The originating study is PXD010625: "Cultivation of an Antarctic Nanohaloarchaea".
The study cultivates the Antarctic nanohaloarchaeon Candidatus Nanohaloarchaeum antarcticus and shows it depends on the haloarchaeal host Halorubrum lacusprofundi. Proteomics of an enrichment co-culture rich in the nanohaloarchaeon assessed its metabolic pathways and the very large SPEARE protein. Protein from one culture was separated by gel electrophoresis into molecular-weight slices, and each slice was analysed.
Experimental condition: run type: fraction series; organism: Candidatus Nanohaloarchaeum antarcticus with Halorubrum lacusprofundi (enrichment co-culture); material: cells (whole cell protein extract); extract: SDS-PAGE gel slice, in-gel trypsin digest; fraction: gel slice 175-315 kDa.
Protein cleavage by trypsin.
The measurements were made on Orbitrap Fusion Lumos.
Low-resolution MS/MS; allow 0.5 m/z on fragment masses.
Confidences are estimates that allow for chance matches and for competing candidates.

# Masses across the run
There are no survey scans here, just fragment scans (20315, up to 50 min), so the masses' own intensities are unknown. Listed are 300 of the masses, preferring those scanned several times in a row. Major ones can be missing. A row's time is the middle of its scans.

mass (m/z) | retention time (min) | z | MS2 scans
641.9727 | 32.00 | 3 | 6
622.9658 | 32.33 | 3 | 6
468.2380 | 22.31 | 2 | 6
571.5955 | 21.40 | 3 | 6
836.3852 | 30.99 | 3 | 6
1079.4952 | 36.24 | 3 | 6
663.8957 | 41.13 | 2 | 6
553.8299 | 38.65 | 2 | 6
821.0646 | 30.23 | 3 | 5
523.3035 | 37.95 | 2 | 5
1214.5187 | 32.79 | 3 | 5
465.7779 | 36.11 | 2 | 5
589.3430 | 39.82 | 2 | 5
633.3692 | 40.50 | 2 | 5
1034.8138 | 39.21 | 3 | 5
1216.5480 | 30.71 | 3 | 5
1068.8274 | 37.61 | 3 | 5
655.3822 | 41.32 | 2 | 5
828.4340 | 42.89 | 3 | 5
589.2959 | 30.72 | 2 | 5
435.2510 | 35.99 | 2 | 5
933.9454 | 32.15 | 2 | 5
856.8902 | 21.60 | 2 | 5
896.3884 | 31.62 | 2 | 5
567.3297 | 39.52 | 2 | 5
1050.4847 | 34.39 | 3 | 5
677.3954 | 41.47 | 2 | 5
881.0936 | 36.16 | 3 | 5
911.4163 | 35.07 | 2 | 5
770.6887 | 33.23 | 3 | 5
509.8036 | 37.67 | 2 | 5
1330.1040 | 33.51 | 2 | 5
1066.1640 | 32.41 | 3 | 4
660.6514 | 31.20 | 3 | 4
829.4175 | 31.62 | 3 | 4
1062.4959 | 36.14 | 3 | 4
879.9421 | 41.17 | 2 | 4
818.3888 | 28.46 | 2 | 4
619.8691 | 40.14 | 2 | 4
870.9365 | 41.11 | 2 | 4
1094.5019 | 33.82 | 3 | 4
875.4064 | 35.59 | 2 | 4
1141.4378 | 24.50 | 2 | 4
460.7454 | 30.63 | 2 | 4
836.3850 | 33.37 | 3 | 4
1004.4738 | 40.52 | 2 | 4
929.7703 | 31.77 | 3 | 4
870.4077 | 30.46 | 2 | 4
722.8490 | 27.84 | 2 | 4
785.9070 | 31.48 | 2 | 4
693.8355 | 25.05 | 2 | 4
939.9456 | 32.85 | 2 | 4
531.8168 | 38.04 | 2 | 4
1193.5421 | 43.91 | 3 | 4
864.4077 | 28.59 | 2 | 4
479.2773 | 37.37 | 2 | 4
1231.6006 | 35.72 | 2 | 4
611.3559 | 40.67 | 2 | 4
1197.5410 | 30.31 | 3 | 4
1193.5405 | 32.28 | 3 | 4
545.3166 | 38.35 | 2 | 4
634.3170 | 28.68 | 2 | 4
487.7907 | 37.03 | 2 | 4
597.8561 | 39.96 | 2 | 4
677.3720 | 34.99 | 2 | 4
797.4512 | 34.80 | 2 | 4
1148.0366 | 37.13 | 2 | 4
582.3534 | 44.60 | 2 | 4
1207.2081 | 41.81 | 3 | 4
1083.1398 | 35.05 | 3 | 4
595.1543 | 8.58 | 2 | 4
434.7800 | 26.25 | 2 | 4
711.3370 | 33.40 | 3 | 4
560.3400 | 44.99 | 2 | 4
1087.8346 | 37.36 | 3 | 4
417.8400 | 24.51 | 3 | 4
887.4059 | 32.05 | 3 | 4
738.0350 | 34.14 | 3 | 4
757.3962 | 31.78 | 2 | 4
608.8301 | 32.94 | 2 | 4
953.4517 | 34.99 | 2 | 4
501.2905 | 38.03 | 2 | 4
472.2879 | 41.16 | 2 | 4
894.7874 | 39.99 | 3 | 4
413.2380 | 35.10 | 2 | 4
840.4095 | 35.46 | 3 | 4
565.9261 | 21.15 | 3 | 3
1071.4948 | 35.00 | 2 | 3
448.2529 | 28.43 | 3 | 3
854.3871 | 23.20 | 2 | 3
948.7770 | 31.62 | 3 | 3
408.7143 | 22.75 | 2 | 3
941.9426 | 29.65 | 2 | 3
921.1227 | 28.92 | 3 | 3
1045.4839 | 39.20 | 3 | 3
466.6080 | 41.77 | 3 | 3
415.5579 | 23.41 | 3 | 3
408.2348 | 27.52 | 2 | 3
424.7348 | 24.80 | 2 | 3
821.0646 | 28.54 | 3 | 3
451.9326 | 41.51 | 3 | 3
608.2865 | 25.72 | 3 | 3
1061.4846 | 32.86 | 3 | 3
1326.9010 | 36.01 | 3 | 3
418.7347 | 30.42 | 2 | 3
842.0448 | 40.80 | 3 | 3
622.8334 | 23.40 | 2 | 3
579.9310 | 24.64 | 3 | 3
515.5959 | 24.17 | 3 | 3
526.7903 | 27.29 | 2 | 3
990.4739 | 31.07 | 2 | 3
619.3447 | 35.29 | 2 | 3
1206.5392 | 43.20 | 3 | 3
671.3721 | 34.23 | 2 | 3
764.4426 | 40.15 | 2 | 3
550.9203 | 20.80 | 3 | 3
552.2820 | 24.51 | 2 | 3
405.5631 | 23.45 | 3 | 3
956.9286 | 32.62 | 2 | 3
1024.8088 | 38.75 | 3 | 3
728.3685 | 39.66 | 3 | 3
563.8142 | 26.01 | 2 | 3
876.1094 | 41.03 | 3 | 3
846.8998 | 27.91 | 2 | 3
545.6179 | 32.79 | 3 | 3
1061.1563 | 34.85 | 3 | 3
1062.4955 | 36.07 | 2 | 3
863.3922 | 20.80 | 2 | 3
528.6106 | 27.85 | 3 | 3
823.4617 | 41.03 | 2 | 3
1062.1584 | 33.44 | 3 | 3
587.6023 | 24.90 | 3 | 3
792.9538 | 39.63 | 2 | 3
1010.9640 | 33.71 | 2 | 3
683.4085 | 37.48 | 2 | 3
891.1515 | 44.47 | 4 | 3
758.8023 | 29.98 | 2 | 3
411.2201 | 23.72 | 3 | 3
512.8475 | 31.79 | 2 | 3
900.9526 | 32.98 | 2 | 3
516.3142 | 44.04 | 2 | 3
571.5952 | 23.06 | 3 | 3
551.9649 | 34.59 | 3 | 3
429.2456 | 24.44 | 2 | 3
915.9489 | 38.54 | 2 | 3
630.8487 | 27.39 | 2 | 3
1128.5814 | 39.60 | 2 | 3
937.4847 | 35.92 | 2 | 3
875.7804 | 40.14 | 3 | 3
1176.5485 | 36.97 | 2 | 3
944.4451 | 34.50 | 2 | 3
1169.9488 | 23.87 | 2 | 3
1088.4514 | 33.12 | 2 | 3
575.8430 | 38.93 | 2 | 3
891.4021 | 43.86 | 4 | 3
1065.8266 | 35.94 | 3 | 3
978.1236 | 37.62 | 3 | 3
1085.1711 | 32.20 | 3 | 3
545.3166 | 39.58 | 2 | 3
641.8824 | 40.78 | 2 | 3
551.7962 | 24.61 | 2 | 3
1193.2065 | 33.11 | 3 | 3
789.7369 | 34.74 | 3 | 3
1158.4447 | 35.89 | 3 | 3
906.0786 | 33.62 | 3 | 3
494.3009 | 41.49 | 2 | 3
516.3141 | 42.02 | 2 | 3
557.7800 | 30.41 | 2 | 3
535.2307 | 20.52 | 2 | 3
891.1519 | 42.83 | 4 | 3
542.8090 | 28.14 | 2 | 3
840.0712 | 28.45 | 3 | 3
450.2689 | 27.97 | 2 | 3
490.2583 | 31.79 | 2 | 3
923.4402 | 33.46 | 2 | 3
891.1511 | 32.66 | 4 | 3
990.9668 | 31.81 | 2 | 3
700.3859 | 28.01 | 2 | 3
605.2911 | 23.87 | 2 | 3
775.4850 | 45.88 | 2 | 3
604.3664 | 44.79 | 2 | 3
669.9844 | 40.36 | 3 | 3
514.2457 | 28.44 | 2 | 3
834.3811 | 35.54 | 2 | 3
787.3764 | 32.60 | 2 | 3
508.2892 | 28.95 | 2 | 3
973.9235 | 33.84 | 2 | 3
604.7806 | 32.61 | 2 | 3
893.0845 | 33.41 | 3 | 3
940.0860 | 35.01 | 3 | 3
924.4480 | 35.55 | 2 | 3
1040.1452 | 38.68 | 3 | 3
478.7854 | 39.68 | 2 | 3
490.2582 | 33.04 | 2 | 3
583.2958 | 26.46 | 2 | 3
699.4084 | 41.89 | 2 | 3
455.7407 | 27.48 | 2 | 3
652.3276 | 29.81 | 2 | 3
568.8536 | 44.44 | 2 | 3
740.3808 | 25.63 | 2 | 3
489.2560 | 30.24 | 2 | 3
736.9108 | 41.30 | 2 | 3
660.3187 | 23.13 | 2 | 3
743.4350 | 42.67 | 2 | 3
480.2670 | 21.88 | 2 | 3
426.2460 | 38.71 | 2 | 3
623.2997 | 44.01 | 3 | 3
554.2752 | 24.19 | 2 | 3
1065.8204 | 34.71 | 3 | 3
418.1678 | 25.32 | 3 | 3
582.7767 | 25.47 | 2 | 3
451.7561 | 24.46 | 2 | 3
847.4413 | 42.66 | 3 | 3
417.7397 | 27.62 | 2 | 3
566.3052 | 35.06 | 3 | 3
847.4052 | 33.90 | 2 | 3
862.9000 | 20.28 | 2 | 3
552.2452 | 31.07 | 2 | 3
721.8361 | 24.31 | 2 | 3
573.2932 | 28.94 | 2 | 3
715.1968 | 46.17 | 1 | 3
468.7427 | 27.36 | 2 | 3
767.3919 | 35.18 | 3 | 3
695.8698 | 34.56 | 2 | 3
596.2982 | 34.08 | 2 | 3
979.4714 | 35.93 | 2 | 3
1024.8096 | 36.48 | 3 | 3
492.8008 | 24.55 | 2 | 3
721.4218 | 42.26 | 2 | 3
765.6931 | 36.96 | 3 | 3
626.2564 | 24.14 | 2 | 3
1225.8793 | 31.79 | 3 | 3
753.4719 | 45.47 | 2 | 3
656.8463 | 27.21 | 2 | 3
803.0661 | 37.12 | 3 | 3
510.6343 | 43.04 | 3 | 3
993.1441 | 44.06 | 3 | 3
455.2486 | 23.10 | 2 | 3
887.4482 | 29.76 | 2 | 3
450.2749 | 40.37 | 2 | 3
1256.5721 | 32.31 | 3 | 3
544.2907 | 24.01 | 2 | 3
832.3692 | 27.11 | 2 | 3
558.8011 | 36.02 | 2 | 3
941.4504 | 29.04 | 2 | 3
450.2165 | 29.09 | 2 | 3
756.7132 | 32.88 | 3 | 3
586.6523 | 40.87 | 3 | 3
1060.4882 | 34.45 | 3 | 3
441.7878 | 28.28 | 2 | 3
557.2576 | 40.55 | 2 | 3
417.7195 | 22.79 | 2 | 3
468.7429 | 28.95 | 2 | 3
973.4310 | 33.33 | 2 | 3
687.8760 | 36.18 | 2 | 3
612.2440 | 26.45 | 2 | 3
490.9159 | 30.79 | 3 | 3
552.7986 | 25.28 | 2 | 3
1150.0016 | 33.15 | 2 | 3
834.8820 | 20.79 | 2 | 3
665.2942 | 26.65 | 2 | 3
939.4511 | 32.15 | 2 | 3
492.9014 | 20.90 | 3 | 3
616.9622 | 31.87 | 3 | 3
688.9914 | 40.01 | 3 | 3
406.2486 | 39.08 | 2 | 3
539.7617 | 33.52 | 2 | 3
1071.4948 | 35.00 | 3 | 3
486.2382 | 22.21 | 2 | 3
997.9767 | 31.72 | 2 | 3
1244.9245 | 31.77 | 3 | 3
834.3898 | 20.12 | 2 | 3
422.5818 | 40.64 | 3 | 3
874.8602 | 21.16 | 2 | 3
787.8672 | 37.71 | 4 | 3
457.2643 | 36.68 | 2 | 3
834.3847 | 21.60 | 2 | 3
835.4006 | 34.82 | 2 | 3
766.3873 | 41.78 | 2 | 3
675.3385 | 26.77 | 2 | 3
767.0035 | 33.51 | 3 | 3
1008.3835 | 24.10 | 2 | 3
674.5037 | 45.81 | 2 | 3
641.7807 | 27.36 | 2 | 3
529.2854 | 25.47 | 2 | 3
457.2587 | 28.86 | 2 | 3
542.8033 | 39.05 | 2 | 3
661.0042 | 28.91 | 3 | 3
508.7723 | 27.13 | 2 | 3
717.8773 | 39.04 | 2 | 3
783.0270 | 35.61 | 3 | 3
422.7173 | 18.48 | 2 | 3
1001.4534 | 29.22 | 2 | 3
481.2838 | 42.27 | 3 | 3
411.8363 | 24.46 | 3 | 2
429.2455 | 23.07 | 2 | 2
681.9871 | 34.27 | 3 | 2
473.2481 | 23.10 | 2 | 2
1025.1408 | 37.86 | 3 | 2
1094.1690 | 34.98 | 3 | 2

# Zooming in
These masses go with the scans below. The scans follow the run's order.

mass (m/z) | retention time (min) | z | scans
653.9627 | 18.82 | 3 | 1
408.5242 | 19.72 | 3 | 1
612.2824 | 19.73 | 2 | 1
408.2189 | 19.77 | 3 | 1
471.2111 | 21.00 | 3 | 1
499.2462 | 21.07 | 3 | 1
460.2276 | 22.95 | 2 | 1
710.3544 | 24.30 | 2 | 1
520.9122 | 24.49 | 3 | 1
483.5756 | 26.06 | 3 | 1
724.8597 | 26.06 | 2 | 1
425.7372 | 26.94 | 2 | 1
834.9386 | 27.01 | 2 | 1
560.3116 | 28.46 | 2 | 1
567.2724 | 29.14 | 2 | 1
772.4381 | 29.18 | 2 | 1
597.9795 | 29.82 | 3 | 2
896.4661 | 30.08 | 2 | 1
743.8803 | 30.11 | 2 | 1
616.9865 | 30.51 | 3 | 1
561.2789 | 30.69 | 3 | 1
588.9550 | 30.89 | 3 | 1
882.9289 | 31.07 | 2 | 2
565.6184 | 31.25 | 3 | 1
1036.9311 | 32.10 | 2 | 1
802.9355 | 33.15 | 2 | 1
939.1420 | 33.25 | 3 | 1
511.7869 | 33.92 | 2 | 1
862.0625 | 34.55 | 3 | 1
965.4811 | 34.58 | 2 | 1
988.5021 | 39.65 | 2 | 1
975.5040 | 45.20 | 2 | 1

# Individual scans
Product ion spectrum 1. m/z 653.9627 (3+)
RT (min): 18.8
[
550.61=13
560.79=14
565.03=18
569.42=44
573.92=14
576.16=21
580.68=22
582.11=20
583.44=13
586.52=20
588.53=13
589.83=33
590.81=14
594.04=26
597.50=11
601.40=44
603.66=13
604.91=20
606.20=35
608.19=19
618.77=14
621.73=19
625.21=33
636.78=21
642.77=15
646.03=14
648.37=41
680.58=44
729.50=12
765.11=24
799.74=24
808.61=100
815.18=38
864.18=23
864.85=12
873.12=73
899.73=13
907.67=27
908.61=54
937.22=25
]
Proposed peptide: SGAESAQDDARRDPGDGQK
Match confidence: secure, 99%
Assigned peaks:
mz,ion
601.40,y6
550.61,y10^2
765.11,y14^2
808.61,y15^2
873.12,y16^2
908.61,y17^2
606.20,y17^3
937.22,y18^2
625.21,y18^3
680.58,b13^2
815.18,b16^2
907.67,b18^2

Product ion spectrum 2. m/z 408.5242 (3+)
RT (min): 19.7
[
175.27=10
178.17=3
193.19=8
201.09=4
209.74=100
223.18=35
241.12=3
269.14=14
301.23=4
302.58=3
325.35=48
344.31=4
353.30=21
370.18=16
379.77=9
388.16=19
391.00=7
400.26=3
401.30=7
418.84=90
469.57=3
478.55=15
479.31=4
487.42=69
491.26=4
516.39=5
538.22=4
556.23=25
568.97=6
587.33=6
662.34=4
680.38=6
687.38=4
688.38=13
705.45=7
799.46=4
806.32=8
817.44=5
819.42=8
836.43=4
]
Proposed peptide: SYHMTADSRR
Match confidence: secure, 99%
Assigned peaks:
mz,ion
175.27,y1
209.74,y3^2
705.45,y6
353.30,y6^2
836.43,y7
418.84,y7^2
487.42,y8^2
325.35,y8^3
568.97,y9^2
379.77,y9^3
388.16,b3
806.32,b7
400.26,y3-H2O
401.30,y3-NH3
587.33,y5-NH3
687.38,y6-H2O
688.38,y6-NH3
819.42,y7-NH3
478.55,y8-H2O^2
370.18,b3-H2O
223.18,a2

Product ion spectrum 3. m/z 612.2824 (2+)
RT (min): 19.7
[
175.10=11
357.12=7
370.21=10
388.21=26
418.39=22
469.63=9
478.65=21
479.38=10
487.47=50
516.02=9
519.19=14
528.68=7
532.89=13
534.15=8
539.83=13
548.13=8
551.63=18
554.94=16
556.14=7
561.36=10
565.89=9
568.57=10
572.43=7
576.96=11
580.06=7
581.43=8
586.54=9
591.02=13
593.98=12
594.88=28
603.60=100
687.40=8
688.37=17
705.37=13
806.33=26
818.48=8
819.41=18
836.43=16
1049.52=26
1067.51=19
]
The same neutral mass as scan 2, in a different charge state and at about the same time. Recurring here: scan 2's b3, b7, y1, y6, y7 and y8^2.
Proposed peptide: SYHMTADSRR
Match confidence: secure, 99%
Assigned peaks:
mz,ion
175.10,y1
418.39,y3
705.37,y6
836.43,y7
487.47,y8^2
388.21,b3
519.19,b4
806.33,b7
1049.52,b9
687.40,y6-H2O
688.37,y6-NH3
818.48,y7-H2O
819.41,y7-NH3
370.21,b3-H2O
603.60,precursor-H2O^2

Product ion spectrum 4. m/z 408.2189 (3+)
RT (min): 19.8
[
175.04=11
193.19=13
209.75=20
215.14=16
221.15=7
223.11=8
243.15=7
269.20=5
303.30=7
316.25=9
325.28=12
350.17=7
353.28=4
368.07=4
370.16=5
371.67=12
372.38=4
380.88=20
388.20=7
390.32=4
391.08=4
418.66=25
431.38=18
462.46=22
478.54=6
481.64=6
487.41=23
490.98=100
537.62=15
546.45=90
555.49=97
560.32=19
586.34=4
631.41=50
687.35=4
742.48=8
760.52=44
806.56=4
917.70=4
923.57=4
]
Proposed peptide: IEGYEAEKKR
Match confidence: secure, 99%
Assigned peaks:
mz,ion
175.04,y1
303.30,y2
431.38,y3
560.32,y4
631.41,y5
316.25,y5^2
760.52,y6
380.88,y6^2
923.57,y7
462.46,y7^2
490.98,y8^2
555.49,y9^2
243.15,b2
742.48,y6-H2O
371.67,y6-H2O^2
546.45,y9-H2O^2
215.14,a2

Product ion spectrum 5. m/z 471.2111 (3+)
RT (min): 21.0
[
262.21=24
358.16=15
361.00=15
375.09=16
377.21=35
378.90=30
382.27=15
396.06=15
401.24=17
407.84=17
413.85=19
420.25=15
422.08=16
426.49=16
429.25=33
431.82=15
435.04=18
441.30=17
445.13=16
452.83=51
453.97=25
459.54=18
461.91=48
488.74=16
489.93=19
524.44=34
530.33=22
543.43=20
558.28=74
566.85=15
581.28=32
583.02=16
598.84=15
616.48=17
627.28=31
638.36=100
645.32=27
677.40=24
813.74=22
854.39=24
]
Proposed peptide: RGGSAESEGGFDSR
Match confidence: secure, 99%
Assigned peaks:
mz,ion
262.21,y2
377.21,y3
524.44,y4
581.28,y5
638.36,y6
854.39,y8
358.16,b4
429.25,b5
558.28,b6
645.32,b7
627.28,b7-H2O
378.90,b8-H2O^2
566.85,b12-H2O^2
401.24,a5
530.33,a6

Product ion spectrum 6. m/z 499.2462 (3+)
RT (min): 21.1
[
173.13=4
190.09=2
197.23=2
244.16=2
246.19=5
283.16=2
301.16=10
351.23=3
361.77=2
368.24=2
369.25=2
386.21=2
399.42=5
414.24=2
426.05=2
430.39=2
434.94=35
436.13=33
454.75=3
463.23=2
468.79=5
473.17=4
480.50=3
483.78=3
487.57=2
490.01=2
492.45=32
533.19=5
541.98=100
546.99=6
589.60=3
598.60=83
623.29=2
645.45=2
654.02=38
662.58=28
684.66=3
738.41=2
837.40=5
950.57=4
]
Proposed peptide: GDQIVDAHREEAR
Match confidence: secure, 99%
Assigned peaks:
mz,ion
246.19,y2
434.94,y7^2
492.45,y8^2
541.98,y9^2
361.77,y9^3
598.60,y10^2
662.58,y11^2
480.50,y12^3
173.13,b2
301.16,b3
414.24,b4
386.21,a4

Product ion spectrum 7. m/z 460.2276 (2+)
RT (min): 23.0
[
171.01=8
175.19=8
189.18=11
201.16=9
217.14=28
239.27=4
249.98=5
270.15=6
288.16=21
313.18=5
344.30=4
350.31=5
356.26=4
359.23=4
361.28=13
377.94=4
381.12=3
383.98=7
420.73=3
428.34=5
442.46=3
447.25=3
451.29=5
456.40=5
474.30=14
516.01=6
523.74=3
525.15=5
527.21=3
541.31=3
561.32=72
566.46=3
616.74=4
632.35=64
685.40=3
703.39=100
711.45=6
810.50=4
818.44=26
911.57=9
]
Proposed peptide: TDAASLADR
Match confidence: secure, 99%
Assigned peaks:
mz,ion
175.19,y1
361.28,y3
474.30,y4
561.32,y5
632.35,y6
703.39,y7
818.44,y8
217.14,b2
288.16,b3
359.23,b4
685.40,y7-H2O
270.15,b3-H2O
428.34,b5-H2O
541.31,b6-H2O
189.18,a2
451.29,precursor-H2O^2

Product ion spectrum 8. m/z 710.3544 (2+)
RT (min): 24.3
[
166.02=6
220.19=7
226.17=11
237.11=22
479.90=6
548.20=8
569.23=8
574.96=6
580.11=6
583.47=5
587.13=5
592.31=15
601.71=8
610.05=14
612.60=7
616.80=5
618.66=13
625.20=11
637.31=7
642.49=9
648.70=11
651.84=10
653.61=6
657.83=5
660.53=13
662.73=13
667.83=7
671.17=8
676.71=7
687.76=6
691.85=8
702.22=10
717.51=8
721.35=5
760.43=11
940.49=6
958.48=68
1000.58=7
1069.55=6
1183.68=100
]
Proposed peptide: VHPQPTPDQWSK
Match confidence: secure, 99%
Assigned peaks:
mz,ion
548.20,y4
760.43,y6
958.48,y8
479.90,y8^2
1183.68,y10
592.31,y10^2
237.11,b2
660.53,b6
1000.58,b9
637.31,b11^2
940.49,y8-H2O
1069.55,y9-NH3
583.47,y10-H2O^2
651.84,y11-H2O^2
220.19,b2-NH3
642.49,b6-H2O
702.22,precursor-NH3^2

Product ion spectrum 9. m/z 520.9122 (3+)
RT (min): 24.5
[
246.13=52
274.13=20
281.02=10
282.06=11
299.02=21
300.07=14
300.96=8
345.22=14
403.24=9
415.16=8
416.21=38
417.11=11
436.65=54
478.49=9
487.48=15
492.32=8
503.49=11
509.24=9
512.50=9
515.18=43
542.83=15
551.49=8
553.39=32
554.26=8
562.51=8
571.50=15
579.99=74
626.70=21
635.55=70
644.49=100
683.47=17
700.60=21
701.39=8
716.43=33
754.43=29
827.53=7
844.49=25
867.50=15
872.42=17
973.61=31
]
Proposed peptide: C[Carbamidomethyl]LEGQEQYHAGLR
Match confidence: secure, 99%
Assigned peaks:
mz,ion
345.22,y3
416.21,y4
553.39,y5
716.43,y6
844.49,y7
973.61,y8
487.48,y8^2
551.49,y9^2
579.99,y10^2
644.49,y11^2
274.13,b2
403.24,b3
478.49,y8-H2O^2
246.13,a2
515.18,precursor-H2O^3
417.11,y4 13C
554.26,y5 13C

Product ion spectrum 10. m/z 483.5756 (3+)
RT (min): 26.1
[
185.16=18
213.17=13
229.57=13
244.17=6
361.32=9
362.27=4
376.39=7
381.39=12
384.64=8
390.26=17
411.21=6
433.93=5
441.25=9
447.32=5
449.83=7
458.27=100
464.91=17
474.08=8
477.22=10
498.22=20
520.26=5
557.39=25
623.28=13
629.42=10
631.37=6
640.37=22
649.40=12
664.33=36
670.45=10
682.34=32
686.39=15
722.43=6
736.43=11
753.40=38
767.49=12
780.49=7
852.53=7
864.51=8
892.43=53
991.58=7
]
Proposed peptide: DSHASPSPLVPGER
Match confidence: secure, 99%
Assigned peaks:
mz,ion
361.32,y3
458.27,y4
557.39,y5
670.45,y6
767.49,y7
411.21,b4
498.22,b5
682.34,b7
390.26,b8^2
892.43,b9
991.58,b10
441.25,y4-NH3
185.16,b2-H2O
664.33,b7-H2O
381.39,b8-H2O^2

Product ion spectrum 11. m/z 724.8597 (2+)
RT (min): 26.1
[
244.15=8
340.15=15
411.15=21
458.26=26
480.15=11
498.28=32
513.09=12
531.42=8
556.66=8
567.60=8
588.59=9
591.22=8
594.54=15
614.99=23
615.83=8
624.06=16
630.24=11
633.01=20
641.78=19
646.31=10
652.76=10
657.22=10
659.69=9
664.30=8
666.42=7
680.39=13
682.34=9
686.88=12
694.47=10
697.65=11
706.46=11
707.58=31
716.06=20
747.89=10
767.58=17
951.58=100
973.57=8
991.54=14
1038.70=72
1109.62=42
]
The same neutral mass as scan 10, in a different charge state and at about the same time. Shared peaks include that scan's b4, b5, b7, b10, y4 and y7.
Proposed peptide: DSHASPSPLVPGER
Match confidence: probable, 90%
Assigned peaks:
mz,ion
458.26,y4
767.58,y7
951.58,y9
1038.70,y10
1109.62,y11
624.06,y12^2
340.15,b3
411.15,b4
498.28,b5
682.34,b7
991.54,b10
614.99,y12-H2O^2
480.15,b5-H2O
664.30,b7-H2O
973.57,b10-H2O
716.06,precursor-H2O^2

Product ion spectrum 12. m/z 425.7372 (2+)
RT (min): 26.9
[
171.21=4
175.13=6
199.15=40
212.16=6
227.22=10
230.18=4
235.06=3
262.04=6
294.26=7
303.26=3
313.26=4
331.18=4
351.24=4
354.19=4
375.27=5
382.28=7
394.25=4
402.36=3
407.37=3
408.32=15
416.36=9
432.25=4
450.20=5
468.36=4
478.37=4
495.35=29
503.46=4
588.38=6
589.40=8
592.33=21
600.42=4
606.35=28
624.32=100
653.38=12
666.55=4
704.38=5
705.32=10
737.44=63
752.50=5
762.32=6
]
Proposed peptide: LLESGGFK
Match confidence: secure, 99%
Assigned peaks:
mz,ion
294.26,y2
351.24,y3
408.32,y4
495.35,y5
624.32,y6
737.44,y7
227.22,b2
704.38,b7
478.37,y5-NH3
606.35,y6-H2O
199.15,a2

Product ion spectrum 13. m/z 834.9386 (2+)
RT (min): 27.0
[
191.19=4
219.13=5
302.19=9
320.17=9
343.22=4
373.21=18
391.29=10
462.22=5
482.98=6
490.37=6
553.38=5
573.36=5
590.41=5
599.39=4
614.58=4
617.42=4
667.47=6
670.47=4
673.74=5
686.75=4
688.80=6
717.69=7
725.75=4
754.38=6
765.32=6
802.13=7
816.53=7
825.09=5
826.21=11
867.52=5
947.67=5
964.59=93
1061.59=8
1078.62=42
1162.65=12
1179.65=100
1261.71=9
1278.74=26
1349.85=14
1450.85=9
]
Proposed peptide: AFTAVTNPTVNSYKR
Match confidence: secure, 99%
Assigned peaks:
mz,ion
553.38,y4
667.47,y5
867.52,y7
964.59,y8
482.98,y8^2
1078.62,y9
1179.65,y10
590.41,y10^2
1278.74,y11
1349.85,y12
1450.85,y13
219.13,b2
320.17,b3
391.29,b4
490.37,b5
947.67,y8-NH3
1061.59,y9-NH3
1162.65,y10-NH3
1261.71,y11-NH3
302.19,b3-H2O
373.21,b4-H2O
573.36,b6-H2O
191.19,a2
462.22,a5
826.21,precursor-H2O^2

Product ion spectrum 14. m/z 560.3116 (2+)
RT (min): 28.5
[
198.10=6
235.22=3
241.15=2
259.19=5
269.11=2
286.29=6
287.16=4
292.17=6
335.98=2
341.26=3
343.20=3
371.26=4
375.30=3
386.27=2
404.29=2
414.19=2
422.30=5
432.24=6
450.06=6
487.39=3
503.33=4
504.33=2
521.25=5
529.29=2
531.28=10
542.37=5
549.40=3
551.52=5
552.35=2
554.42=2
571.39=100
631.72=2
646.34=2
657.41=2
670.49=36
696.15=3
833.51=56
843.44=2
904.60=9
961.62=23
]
Proposed peptide: GTGAYVPVTVR
Match confidence: secure, 99%
Assigned peaks:
mz,ion
375.30,y3
571.39,y5
286.29,y5^2
670.49,y6
833.51,y7
904.60,y8
961.62,y9
287.16,b4
549.40,b6
646.34,b7
554.42,y5-NH3
198.10,b3-H2O
269.11,b4-H2O
432.24,b5-H2O
531.28,b6-H2O
259.19,a4
422.30,a5
551.52,precursor-H2O^2

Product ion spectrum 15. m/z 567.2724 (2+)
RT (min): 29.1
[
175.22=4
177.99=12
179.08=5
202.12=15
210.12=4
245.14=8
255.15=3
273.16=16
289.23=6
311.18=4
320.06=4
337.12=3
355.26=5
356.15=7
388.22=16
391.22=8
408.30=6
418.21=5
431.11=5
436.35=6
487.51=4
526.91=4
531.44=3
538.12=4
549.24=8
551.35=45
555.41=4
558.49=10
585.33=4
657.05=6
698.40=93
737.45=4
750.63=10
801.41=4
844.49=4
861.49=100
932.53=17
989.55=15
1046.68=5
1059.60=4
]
Proposed peptide: SGGAYFYVNR
Match confidence: secure, 99%
Assigned peaks:
mz,ion
175.22,y1
289.23,y2
388.22,y3
551.35,y4
698.40,y5
861.49,y6
932.53,y7
989.55,y8
1046.68,y9
202.12,b3
273.16,b4
436.35,b5
844.49,y6-NH3
255.15,b4-H2O
418.21,b5-H2O
245.14,a4
408.30,a5
555.41,a6
558.49,precursor-H2O^2

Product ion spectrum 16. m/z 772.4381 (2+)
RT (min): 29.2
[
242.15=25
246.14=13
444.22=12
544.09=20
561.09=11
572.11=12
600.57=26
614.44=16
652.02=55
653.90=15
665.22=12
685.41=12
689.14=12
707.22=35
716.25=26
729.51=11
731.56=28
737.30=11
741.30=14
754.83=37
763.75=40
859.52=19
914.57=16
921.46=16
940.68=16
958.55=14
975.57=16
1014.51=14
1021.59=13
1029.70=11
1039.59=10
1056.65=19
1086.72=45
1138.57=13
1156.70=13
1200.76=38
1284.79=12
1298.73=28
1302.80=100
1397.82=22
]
Proposed peptide: LQTDGGLKTGLDVVK
Match confidence: secure, 99%
Assigned peaks:
mz,ion
246.14,y2
731.56,y7
859.52,y8
1029.70,y10
1086.72,y11
544.09,y11^2
1302.80,y13
652.02,y13^2
716.25,y14^2
242.15,b2
685.41,b7
914.57,b9
600.57,b12^2
1298.73,b13
1397.82,b14
1284.79,y13-H2O
707.22,y14-H2O^2
1056.65,a11
763.75,precursor-H2O^2

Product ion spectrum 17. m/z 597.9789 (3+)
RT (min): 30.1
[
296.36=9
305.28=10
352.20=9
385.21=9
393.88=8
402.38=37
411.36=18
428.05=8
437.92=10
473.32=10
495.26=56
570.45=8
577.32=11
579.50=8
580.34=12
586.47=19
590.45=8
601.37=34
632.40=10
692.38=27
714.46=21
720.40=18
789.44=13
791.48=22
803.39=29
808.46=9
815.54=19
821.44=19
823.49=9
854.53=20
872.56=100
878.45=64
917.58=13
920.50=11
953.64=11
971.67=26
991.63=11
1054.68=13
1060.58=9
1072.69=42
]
Proposed peptide: HGWNPQTVGTLQQAVR
Match confidence: secure, 99%
Assigned peaks:
mz,ion
473.32,y4
601.37,y5
714.46,y6
815.54,y7
872.56,y8
971.67,y9
1072.69,y10
495.26,b4
720.40,b6
821.44,b7
411.36,b7^2
920.50,b8
854.53,y8-H2O
953.64,y9-H2O
1054.68,y10-H2O
803.39,b7-H2O
1060.58,b10-H2O
692.38,a6

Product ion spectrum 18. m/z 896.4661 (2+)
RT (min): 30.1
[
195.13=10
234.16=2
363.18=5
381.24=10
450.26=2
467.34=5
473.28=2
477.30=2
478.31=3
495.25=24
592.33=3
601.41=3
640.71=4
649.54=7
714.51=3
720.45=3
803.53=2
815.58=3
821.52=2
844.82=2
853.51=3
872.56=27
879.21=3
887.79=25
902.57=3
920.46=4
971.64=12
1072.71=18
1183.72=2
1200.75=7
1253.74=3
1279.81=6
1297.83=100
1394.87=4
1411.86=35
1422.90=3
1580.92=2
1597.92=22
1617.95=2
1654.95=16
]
Same neutral mass as scan 17, in a different charge state and at about the same time. Recurring here: that scan's b8, y4, y5, y6, y7, y8, y9 and y10.
Proposed peptide: HGWNPQTVGTLQQAVR
Match confidence: secure, 99%
Assigned peaks:
mz,ion
473.28,y4
601.41,y5
714.51,y6
815.58,y7
872.56,y8
971.64,y9
1072.71,y10
1200.75,y11
1297.83,y12
649.54,y12^2
1411.86,y13
1597.92,y14
1654.95,y15
195.13,b2
381.24,b3
495.25,b4
592.33,b5
720.45,b6
821.52,b7
920.46,b8
1617.95,b15
1183.72,y11-NH3
1279.81,y12-H2O
1394.87,y13-NH3
1580.92,y14-NH3
363.18,b3-H2O
477.30,b4-H2O
478.31,b4-NH3
803.53,b7-H2O
902.57,b8-H2O
467.34,a4
887.79,precursor-H2O^2

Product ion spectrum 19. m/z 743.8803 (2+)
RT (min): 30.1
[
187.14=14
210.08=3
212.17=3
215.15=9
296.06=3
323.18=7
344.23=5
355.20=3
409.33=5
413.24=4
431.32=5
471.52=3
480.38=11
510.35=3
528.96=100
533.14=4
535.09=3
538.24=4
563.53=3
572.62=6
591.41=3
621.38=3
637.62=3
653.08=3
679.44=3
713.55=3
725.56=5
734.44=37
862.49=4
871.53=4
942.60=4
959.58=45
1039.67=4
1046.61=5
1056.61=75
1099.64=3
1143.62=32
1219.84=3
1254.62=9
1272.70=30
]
Proposed peptide: TLESPPQPVESFR
Match confidence: secure, 99%
Assigned peaks:
mz,ion
409.33,y3
538.24,y4
734.44,y6
862.49,y7
959.58,y8
480.38,y8^2
1056.61,y9
528.96,y9^2
1143.62,y10
1272.70,y11
215.15,b2
344.23,b3
431.32,b4
942.60,y8-NH3
1039.67,y9-NH3
1254.62,y11-H2O
413.24,b4-H2O
510.35,b5-H2O
187.14,a2

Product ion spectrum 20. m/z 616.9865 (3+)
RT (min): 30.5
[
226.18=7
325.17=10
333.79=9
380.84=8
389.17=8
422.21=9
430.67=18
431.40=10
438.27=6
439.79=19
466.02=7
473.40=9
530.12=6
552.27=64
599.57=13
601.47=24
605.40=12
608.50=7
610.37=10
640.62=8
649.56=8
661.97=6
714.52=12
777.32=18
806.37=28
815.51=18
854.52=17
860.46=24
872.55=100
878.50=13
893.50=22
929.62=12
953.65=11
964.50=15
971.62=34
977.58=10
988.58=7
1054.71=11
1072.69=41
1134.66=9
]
Proposed peptide: [Carbamidomethyl]-HGWNPQTVGTLQQAVR
Match confidence: outside chance, 35%
Not ruled out: H[Carbamidomethyl]GWNPQTVGTLQQAVR (outside chance, 35%)
Assigned peaks (first sequence):
mz,ion
473.40,y4
601.47,y5
714.52,y6
815.51,y7
872.55,y8
971.62,y9
1072.69,y10
649.56,y12^2
438.27,b3
552.27,b4
325.17,b5^2
777.32,b6
389.17,b6^2
878.50,b7
439.79,b7^2
977.58,b8
854.52,y8-H2O
953.65,y9-H2O
1054.71,y10-H2O
640.62,y12-H2O^2
860.46,b7-H2O

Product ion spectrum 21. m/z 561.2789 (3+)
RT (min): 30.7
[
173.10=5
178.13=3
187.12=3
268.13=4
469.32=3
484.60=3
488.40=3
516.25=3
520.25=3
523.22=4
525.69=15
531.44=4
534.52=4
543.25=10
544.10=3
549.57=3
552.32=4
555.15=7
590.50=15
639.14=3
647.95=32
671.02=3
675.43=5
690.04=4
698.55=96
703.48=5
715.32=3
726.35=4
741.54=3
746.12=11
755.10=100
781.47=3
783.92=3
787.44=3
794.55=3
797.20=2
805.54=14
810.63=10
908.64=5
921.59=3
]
Proposed peptide: ATLTDELREEYGQR picked at isotope +1
Match confidence: secure, 99%
Assigned peaks:
mz,ion
523.22,y4
781.47,y6
469.32,y7^2
525.69,y8^2
590.50,y9^2
647.95,y10^2
698.55,y11^2
755.10,y12^2
805.54,y13^2
173.10,b2
746.12,y12-H2O^2
268.13,b3-H2O
726.35,b7-H2O

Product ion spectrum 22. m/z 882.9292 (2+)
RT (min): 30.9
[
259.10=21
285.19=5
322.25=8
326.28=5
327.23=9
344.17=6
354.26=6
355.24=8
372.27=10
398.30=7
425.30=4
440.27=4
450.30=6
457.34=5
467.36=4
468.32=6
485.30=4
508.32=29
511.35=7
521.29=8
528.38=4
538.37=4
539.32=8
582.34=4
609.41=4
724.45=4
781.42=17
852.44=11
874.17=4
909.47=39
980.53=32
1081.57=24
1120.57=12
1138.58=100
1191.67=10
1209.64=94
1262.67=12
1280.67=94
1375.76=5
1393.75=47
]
Proposed peptide: SNGLLAAGTAGAGTDGEFR
Match confidence: secure, 99%
Assigned peaks:
mz,ion
322.25,y2
508.32,y4
724.45,y6
781.42,y7
852.44,y8
909.47,y9
980.53,y10
1081.57,y11
1138.58,y12
1209.64,y13
1280.67,y14
1393.75,y15
259.10,b3
372.27,b4
485.30,b5
1120.57,y12-H2O
1191.67,y13-H2O
1262.67,y14-H2O
1375.76,y15-H2O
354.26,b4-H2O
355.24,b4-NH3
467.36,b5-H2O
468.32,b5-NH3
538.37,b6-H2O
539.32,b6-NH3
609.41,b7-H2O
344.17,a4
457.34,a5
528.38,a6
874.17,precursor-H2O^2

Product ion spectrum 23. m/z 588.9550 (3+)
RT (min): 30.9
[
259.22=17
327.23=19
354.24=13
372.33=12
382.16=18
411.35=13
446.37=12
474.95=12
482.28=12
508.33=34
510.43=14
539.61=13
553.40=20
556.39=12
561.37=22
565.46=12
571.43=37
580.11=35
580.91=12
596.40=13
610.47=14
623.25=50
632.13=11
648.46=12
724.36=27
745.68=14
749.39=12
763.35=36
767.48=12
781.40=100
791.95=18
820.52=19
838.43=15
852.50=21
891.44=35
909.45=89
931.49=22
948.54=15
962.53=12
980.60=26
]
The same neutral mass as scan 22, in a different charge state and at about the same time. Recurring here: scan 22's b3, b4, y4, y6, y7, y8, y9 and y10.
Proposed peptide: SNGLLAAGTAGAGTDGEFR
Match confidence: secure, 99%
Assigned peaks:
mz,ion
508.33,y4
623.25,y5
724.36,y6
781.40,y7
852.50,y8
909.45,y9
980.60,y10
259.22,b3
372.33,b4
556.39,b6
763.35,y7-H2O
446.37,y9-H2O^2
962.53,y10-H2O
596.40,y13-H2O^2
354.24,b4-H2O
610.47,b7-NH3
767.48,b9-H2O

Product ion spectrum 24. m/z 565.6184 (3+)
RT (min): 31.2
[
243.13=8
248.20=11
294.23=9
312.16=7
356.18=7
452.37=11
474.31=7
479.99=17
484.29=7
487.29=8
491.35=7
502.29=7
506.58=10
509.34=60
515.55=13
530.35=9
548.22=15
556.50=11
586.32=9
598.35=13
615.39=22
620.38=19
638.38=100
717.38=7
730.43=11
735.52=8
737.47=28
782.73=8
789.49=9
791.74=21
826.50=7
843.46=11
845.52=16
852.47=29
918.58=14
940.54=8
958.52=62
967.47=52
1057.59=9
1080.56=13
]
Proposed peptide: IKNQMLDDVEGGFTK
Match confidence: secure, 99%
Assigned peaks:
mz,ion
248.20,y2
452.37,y4
509.34,y5
638.38,y6
737.47,y7
852.47,y8
967.47,y9
1080.56,y10
791.74,y14^2
356.18,b3
615.39,b5
843.46,b7
958.52,b8
479.99,b8^2
1057.59,b9
491.35,y5-H2O
620.38,y6-H2O
598.35,b5-NH3
826.50,b7-NH3
940.54,b8-H2O

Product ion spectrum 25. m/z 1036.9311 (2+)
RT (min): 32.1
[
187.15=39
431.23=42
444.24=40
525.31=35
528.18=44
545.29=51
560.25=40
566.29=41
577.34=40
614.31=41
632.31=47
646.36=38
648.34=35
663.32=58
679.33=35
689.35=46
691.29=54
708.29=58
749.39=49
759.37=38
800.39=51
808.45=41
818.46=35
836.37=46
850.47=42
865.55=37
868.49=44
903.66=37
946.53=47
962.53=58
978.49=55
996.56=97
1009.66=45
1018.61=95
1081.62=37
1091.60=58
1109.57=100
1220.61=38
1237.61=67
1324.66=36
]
Proposed peptide: MGLENYC[Carbamidomethyl]QLQSTGGEEAGE
Match confidence: secure, 99%
Assigned peaks:
mz,ion
648.34,y7
749.39,y8
836.37,y9
431.23,b4
545.29,b5
708.29,b6
868.49,b7
996.56,b8
1109.57,b9
1237.61,b10
1324.66,b11
850.47,b7-H2O
978.49,b8-H2O

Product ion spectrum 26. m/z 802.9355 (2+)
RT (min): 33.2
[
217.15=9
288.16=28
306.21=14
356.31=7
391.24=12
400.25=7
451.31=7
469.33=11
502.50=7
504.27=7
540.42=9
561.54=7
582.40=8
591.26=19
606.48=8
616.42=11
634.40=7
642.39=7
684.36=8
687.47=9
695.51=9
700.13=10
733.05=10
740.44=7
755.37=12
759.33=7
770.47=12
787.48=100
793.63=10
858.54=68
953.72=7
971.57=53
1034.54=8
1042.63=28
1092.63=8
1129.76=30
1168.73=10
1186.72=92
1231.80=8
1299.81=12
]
Proposed peptide: FSAIGSALAPVSNAATK
Match confidence: secure, 99%
Assigned peaks:
mz,ion
504.27,y5
591.26,y6
787.48,y8
858.54,y9
971.57,y10
1042.63,y11
1129.76,y12
1186.72,y13
1299.81,y14
306.21,b3
634.40,b7
770.47,y8-NH3
953.72,y10-H2O
1168.73,y13-H2O
217.15,b2-H2O
288.16,b3-H2O
616.42,b7-H2O
391.24,a4
606.48,a7

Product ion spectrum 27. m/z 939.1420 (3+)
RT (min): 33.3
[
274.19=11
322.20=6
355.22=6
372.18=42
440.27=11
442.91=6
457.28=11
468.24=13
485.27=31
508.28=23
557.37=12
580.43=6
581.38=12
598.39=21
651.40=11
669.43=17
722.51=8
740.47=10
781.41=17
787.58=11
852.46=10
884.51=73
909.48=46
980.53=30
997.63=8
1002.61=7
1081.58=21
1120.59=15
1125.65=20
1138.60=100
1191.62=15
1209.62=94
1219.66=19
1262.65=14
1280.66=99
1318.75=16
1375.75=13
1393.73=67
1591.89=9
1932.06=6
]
Proposed peptide: YEVTEDNRLVVGSEVGALPTEPADVR
Match confidence: probable, 90%
Assigned peaks:
mz,ion
274.19,y2
557.37,y5
884.51,y8
442.91,y8^2
997.63,y9
1125.65,y11
1120.59,b9
1219.66,b10
1318.75,b11
1375.75,b12
1591.89,b14
909.48,b17^2
1932.06,b18
372.18,y3-NH3
980.53,y9-NH3
740.47,y15-H2O^2
1191.62,a10
787.58,y7 or b14-H2O^2
1262.65,b24-H2O^2 or y24^2

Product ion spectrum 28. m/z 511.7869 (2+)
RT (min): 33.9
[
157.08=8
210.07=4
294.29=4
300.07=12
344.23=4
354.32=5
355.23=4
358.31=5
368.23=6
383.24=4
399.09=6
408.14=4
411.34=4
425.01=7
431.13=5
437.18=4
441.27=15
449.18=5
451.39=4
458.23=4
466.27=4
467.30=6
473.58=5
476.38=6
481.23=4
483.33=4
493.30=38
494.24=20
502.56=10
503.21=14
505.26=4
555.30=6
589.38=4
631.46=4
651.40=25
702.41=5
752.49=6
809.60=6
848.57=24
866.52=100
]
Proposed peptide: GVGGTPIFFK
Match confidence: secure, 99%
Assigned peaks:
mz,ion
294.29,y2
441.27,y3
651.40,y5
752.49,y6
809.60,y7
866.52,y8
483.33,y9^2
157.08,b2
354.32,b5-H2O
451.39,b6-H2O
344.23,a5
848.57,y8-H2O or a9
502.56,precursor-H2O^2

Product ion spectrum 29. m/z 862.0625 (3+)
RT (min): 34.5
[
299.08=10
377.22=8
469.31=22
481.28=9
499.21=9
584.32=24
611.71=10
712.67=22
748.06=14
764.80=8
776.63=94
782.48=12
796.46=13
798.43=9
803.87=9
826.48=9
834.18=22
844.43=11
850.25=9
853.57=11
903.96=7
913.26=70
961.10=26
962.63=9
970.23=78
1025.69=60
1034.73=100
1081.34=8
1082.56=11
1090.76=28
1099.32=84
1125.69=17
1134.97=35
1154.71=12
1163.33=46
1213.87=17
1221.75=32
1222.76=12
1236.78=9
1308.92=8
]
Proposed peptide: GTTGAEENTGDGAGIMVARPDDFFR
Match confidence: secure, 99%
Assigned peaks:
mz,ion
469.31,y3
584.32,y4
796.46,y6
712.67,y12^2
748.06,y13^2
776.63,y14^2
834.18,y15^2
913.26,y17^2
970.23,y18^2
1034.73,y19^2
1099.32,y20^2
1134.97,y21^2
1163.33,y22^2
1213.87,y23^2
1236.78,y10-NH3
853.57,y16-H2O^2
903.96,y17-H2O^2
961.10,y18-H2O^2
1025.69,y19-H2O^2
1125.69,y21-H2O^2
299.08,b4-H2O
844.43,b9-NH3
499.21,b6-H2O or y13^3

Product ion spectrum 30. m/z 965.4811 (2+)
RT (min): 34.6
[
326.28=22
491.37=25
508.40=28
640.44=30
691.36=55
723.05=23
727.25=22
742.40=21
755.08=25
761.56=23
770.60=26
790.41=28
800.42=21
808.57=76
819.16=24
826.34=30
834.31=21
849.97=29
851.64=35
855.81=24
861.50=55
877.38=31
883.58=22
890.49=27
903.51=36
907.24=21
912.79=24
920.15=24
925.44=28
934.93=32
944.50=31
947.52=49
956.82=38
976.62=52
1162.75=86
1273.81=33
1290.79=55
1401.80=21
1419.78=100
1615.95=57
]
Proposed peptide: EGQPVEQWDAVSLSSVAK
Match confidence: secure, 99%
Assigned peaks:
mz,ion
491.37,y5
691.36,y7
790.41,y8
861.50,y9
976.62,y10
1162.75,y11
1290.79,y12
1419.78,y13
1615.95,y15
808.57,y15^2
640.44,b6
1401.80,y13-H2O
956.82,precursor-H2O^2

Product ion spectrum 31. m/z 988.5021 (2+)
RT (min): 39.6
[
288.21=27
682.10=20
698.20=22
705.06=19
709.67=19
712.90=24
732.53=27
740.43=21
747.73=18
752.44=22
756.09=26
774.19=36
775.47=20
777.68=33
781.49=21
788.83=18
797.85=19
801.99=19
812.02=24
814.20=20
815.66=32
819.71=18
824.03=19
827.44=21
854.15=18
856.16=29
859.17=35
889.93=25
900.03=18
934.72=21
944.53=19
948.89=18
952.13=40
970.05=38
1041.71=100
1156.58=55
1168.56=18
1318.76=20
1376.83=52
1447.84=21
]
Proposed peptide: none found

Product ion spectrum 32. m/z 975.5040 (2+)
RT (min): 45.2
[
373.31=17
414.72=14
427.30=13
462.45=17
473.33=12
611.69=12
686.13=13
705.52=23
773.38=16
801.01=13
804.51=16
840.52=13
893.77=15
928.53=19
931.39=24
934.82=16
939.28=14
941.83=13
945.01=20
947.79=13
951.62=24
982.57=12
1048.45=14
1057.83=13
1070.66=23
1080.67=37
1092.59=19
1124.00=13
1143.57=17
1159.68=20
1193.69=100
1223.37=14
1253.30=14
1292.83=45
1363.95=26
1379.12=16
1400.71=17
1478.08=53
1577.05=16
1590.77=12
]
Proposed peptide: VSDAVNAVIEFVTQDVSR picked at isotope +1
Match confidence: secure, 99%
Assigned peaks:
mz,ion
705.52,y6
804.51,y7
951.62,y8
1080.67,y9
1193.69,y10
1292.83,y11
1363.95,y12
1478.08,y13
1577.05,y14
373.31,b4

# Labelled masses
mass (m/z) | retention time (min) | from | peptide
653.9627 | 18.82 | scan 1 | SGAESAQDDARRDPGDGQK
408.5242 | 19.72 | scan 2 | SYHMTADSRR
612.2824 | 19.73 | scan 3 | SYHMTADSRR
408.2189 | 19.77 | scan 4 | IEGYEAEKKR
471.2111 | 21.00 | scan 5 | RGGSAESEGGFDSR
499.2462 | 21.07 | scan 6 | GDQIVDAHREEAR
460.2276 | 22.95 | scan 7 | TDAASLADR
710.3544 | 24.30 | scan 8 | VHPQPTPDQWSK
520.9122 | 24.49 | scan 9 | C[Carbamidomethyl]LEGQEQYHAGLR
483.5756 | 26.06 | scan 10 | DSHASPSPLVPGER
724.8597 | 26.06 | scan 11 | DSHASPSPLVPGER
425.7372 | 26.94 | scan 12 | LLESGGFK
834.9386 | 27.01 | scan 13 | AFTAVTNPTVNSYKR
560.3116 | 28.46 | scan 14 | GTGAYVPVTVR
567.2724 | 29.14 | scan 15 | SGGAYFYVNR
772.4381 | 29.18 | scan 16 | LQTDGGLKTGLDVVK
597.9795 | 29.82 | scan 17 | HGWNPQTVGTLQQAVR
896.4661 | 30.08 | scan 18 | HGWNPQTVGTLQQAVR
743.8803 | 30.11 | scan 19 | TLESPPQPVESFR
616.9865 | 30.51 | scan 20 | [Carbamidomethyl]-HGWNPQTVGTLQQAVR (only a guess)
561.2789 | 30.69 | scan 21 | ATLTDELREEYGQR picked at isotope +1
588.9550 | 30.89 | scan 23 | SNGLLAAGTAGAGTDGEFR
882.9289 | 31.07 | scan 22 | SNGLLAAGTAGAGTDGEFR
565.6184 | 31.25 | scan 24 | IKNQMLDDVEGGFTK
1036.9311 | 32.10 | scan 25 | MGLENYC[Carbamidomethyl]QLQSTGGEEAGE
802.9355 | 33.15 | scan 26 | FSAIGSALAPVSNAATK
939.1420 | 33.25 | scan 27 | YEVTEDNRLVVGSEVGALPTEPADVR
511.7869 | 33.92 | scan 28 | GVGGTPIFFK
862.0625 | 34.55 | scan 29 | GTTGAEENTGDGAGIMVARPDDFFR
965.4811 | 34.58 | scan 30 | EGQPVEQWDAVSLSSVAK
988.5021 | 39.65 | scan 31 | not assigned
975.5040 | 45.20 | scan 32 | VSDAVNAVIEFVTQDVSR picked at isotope +1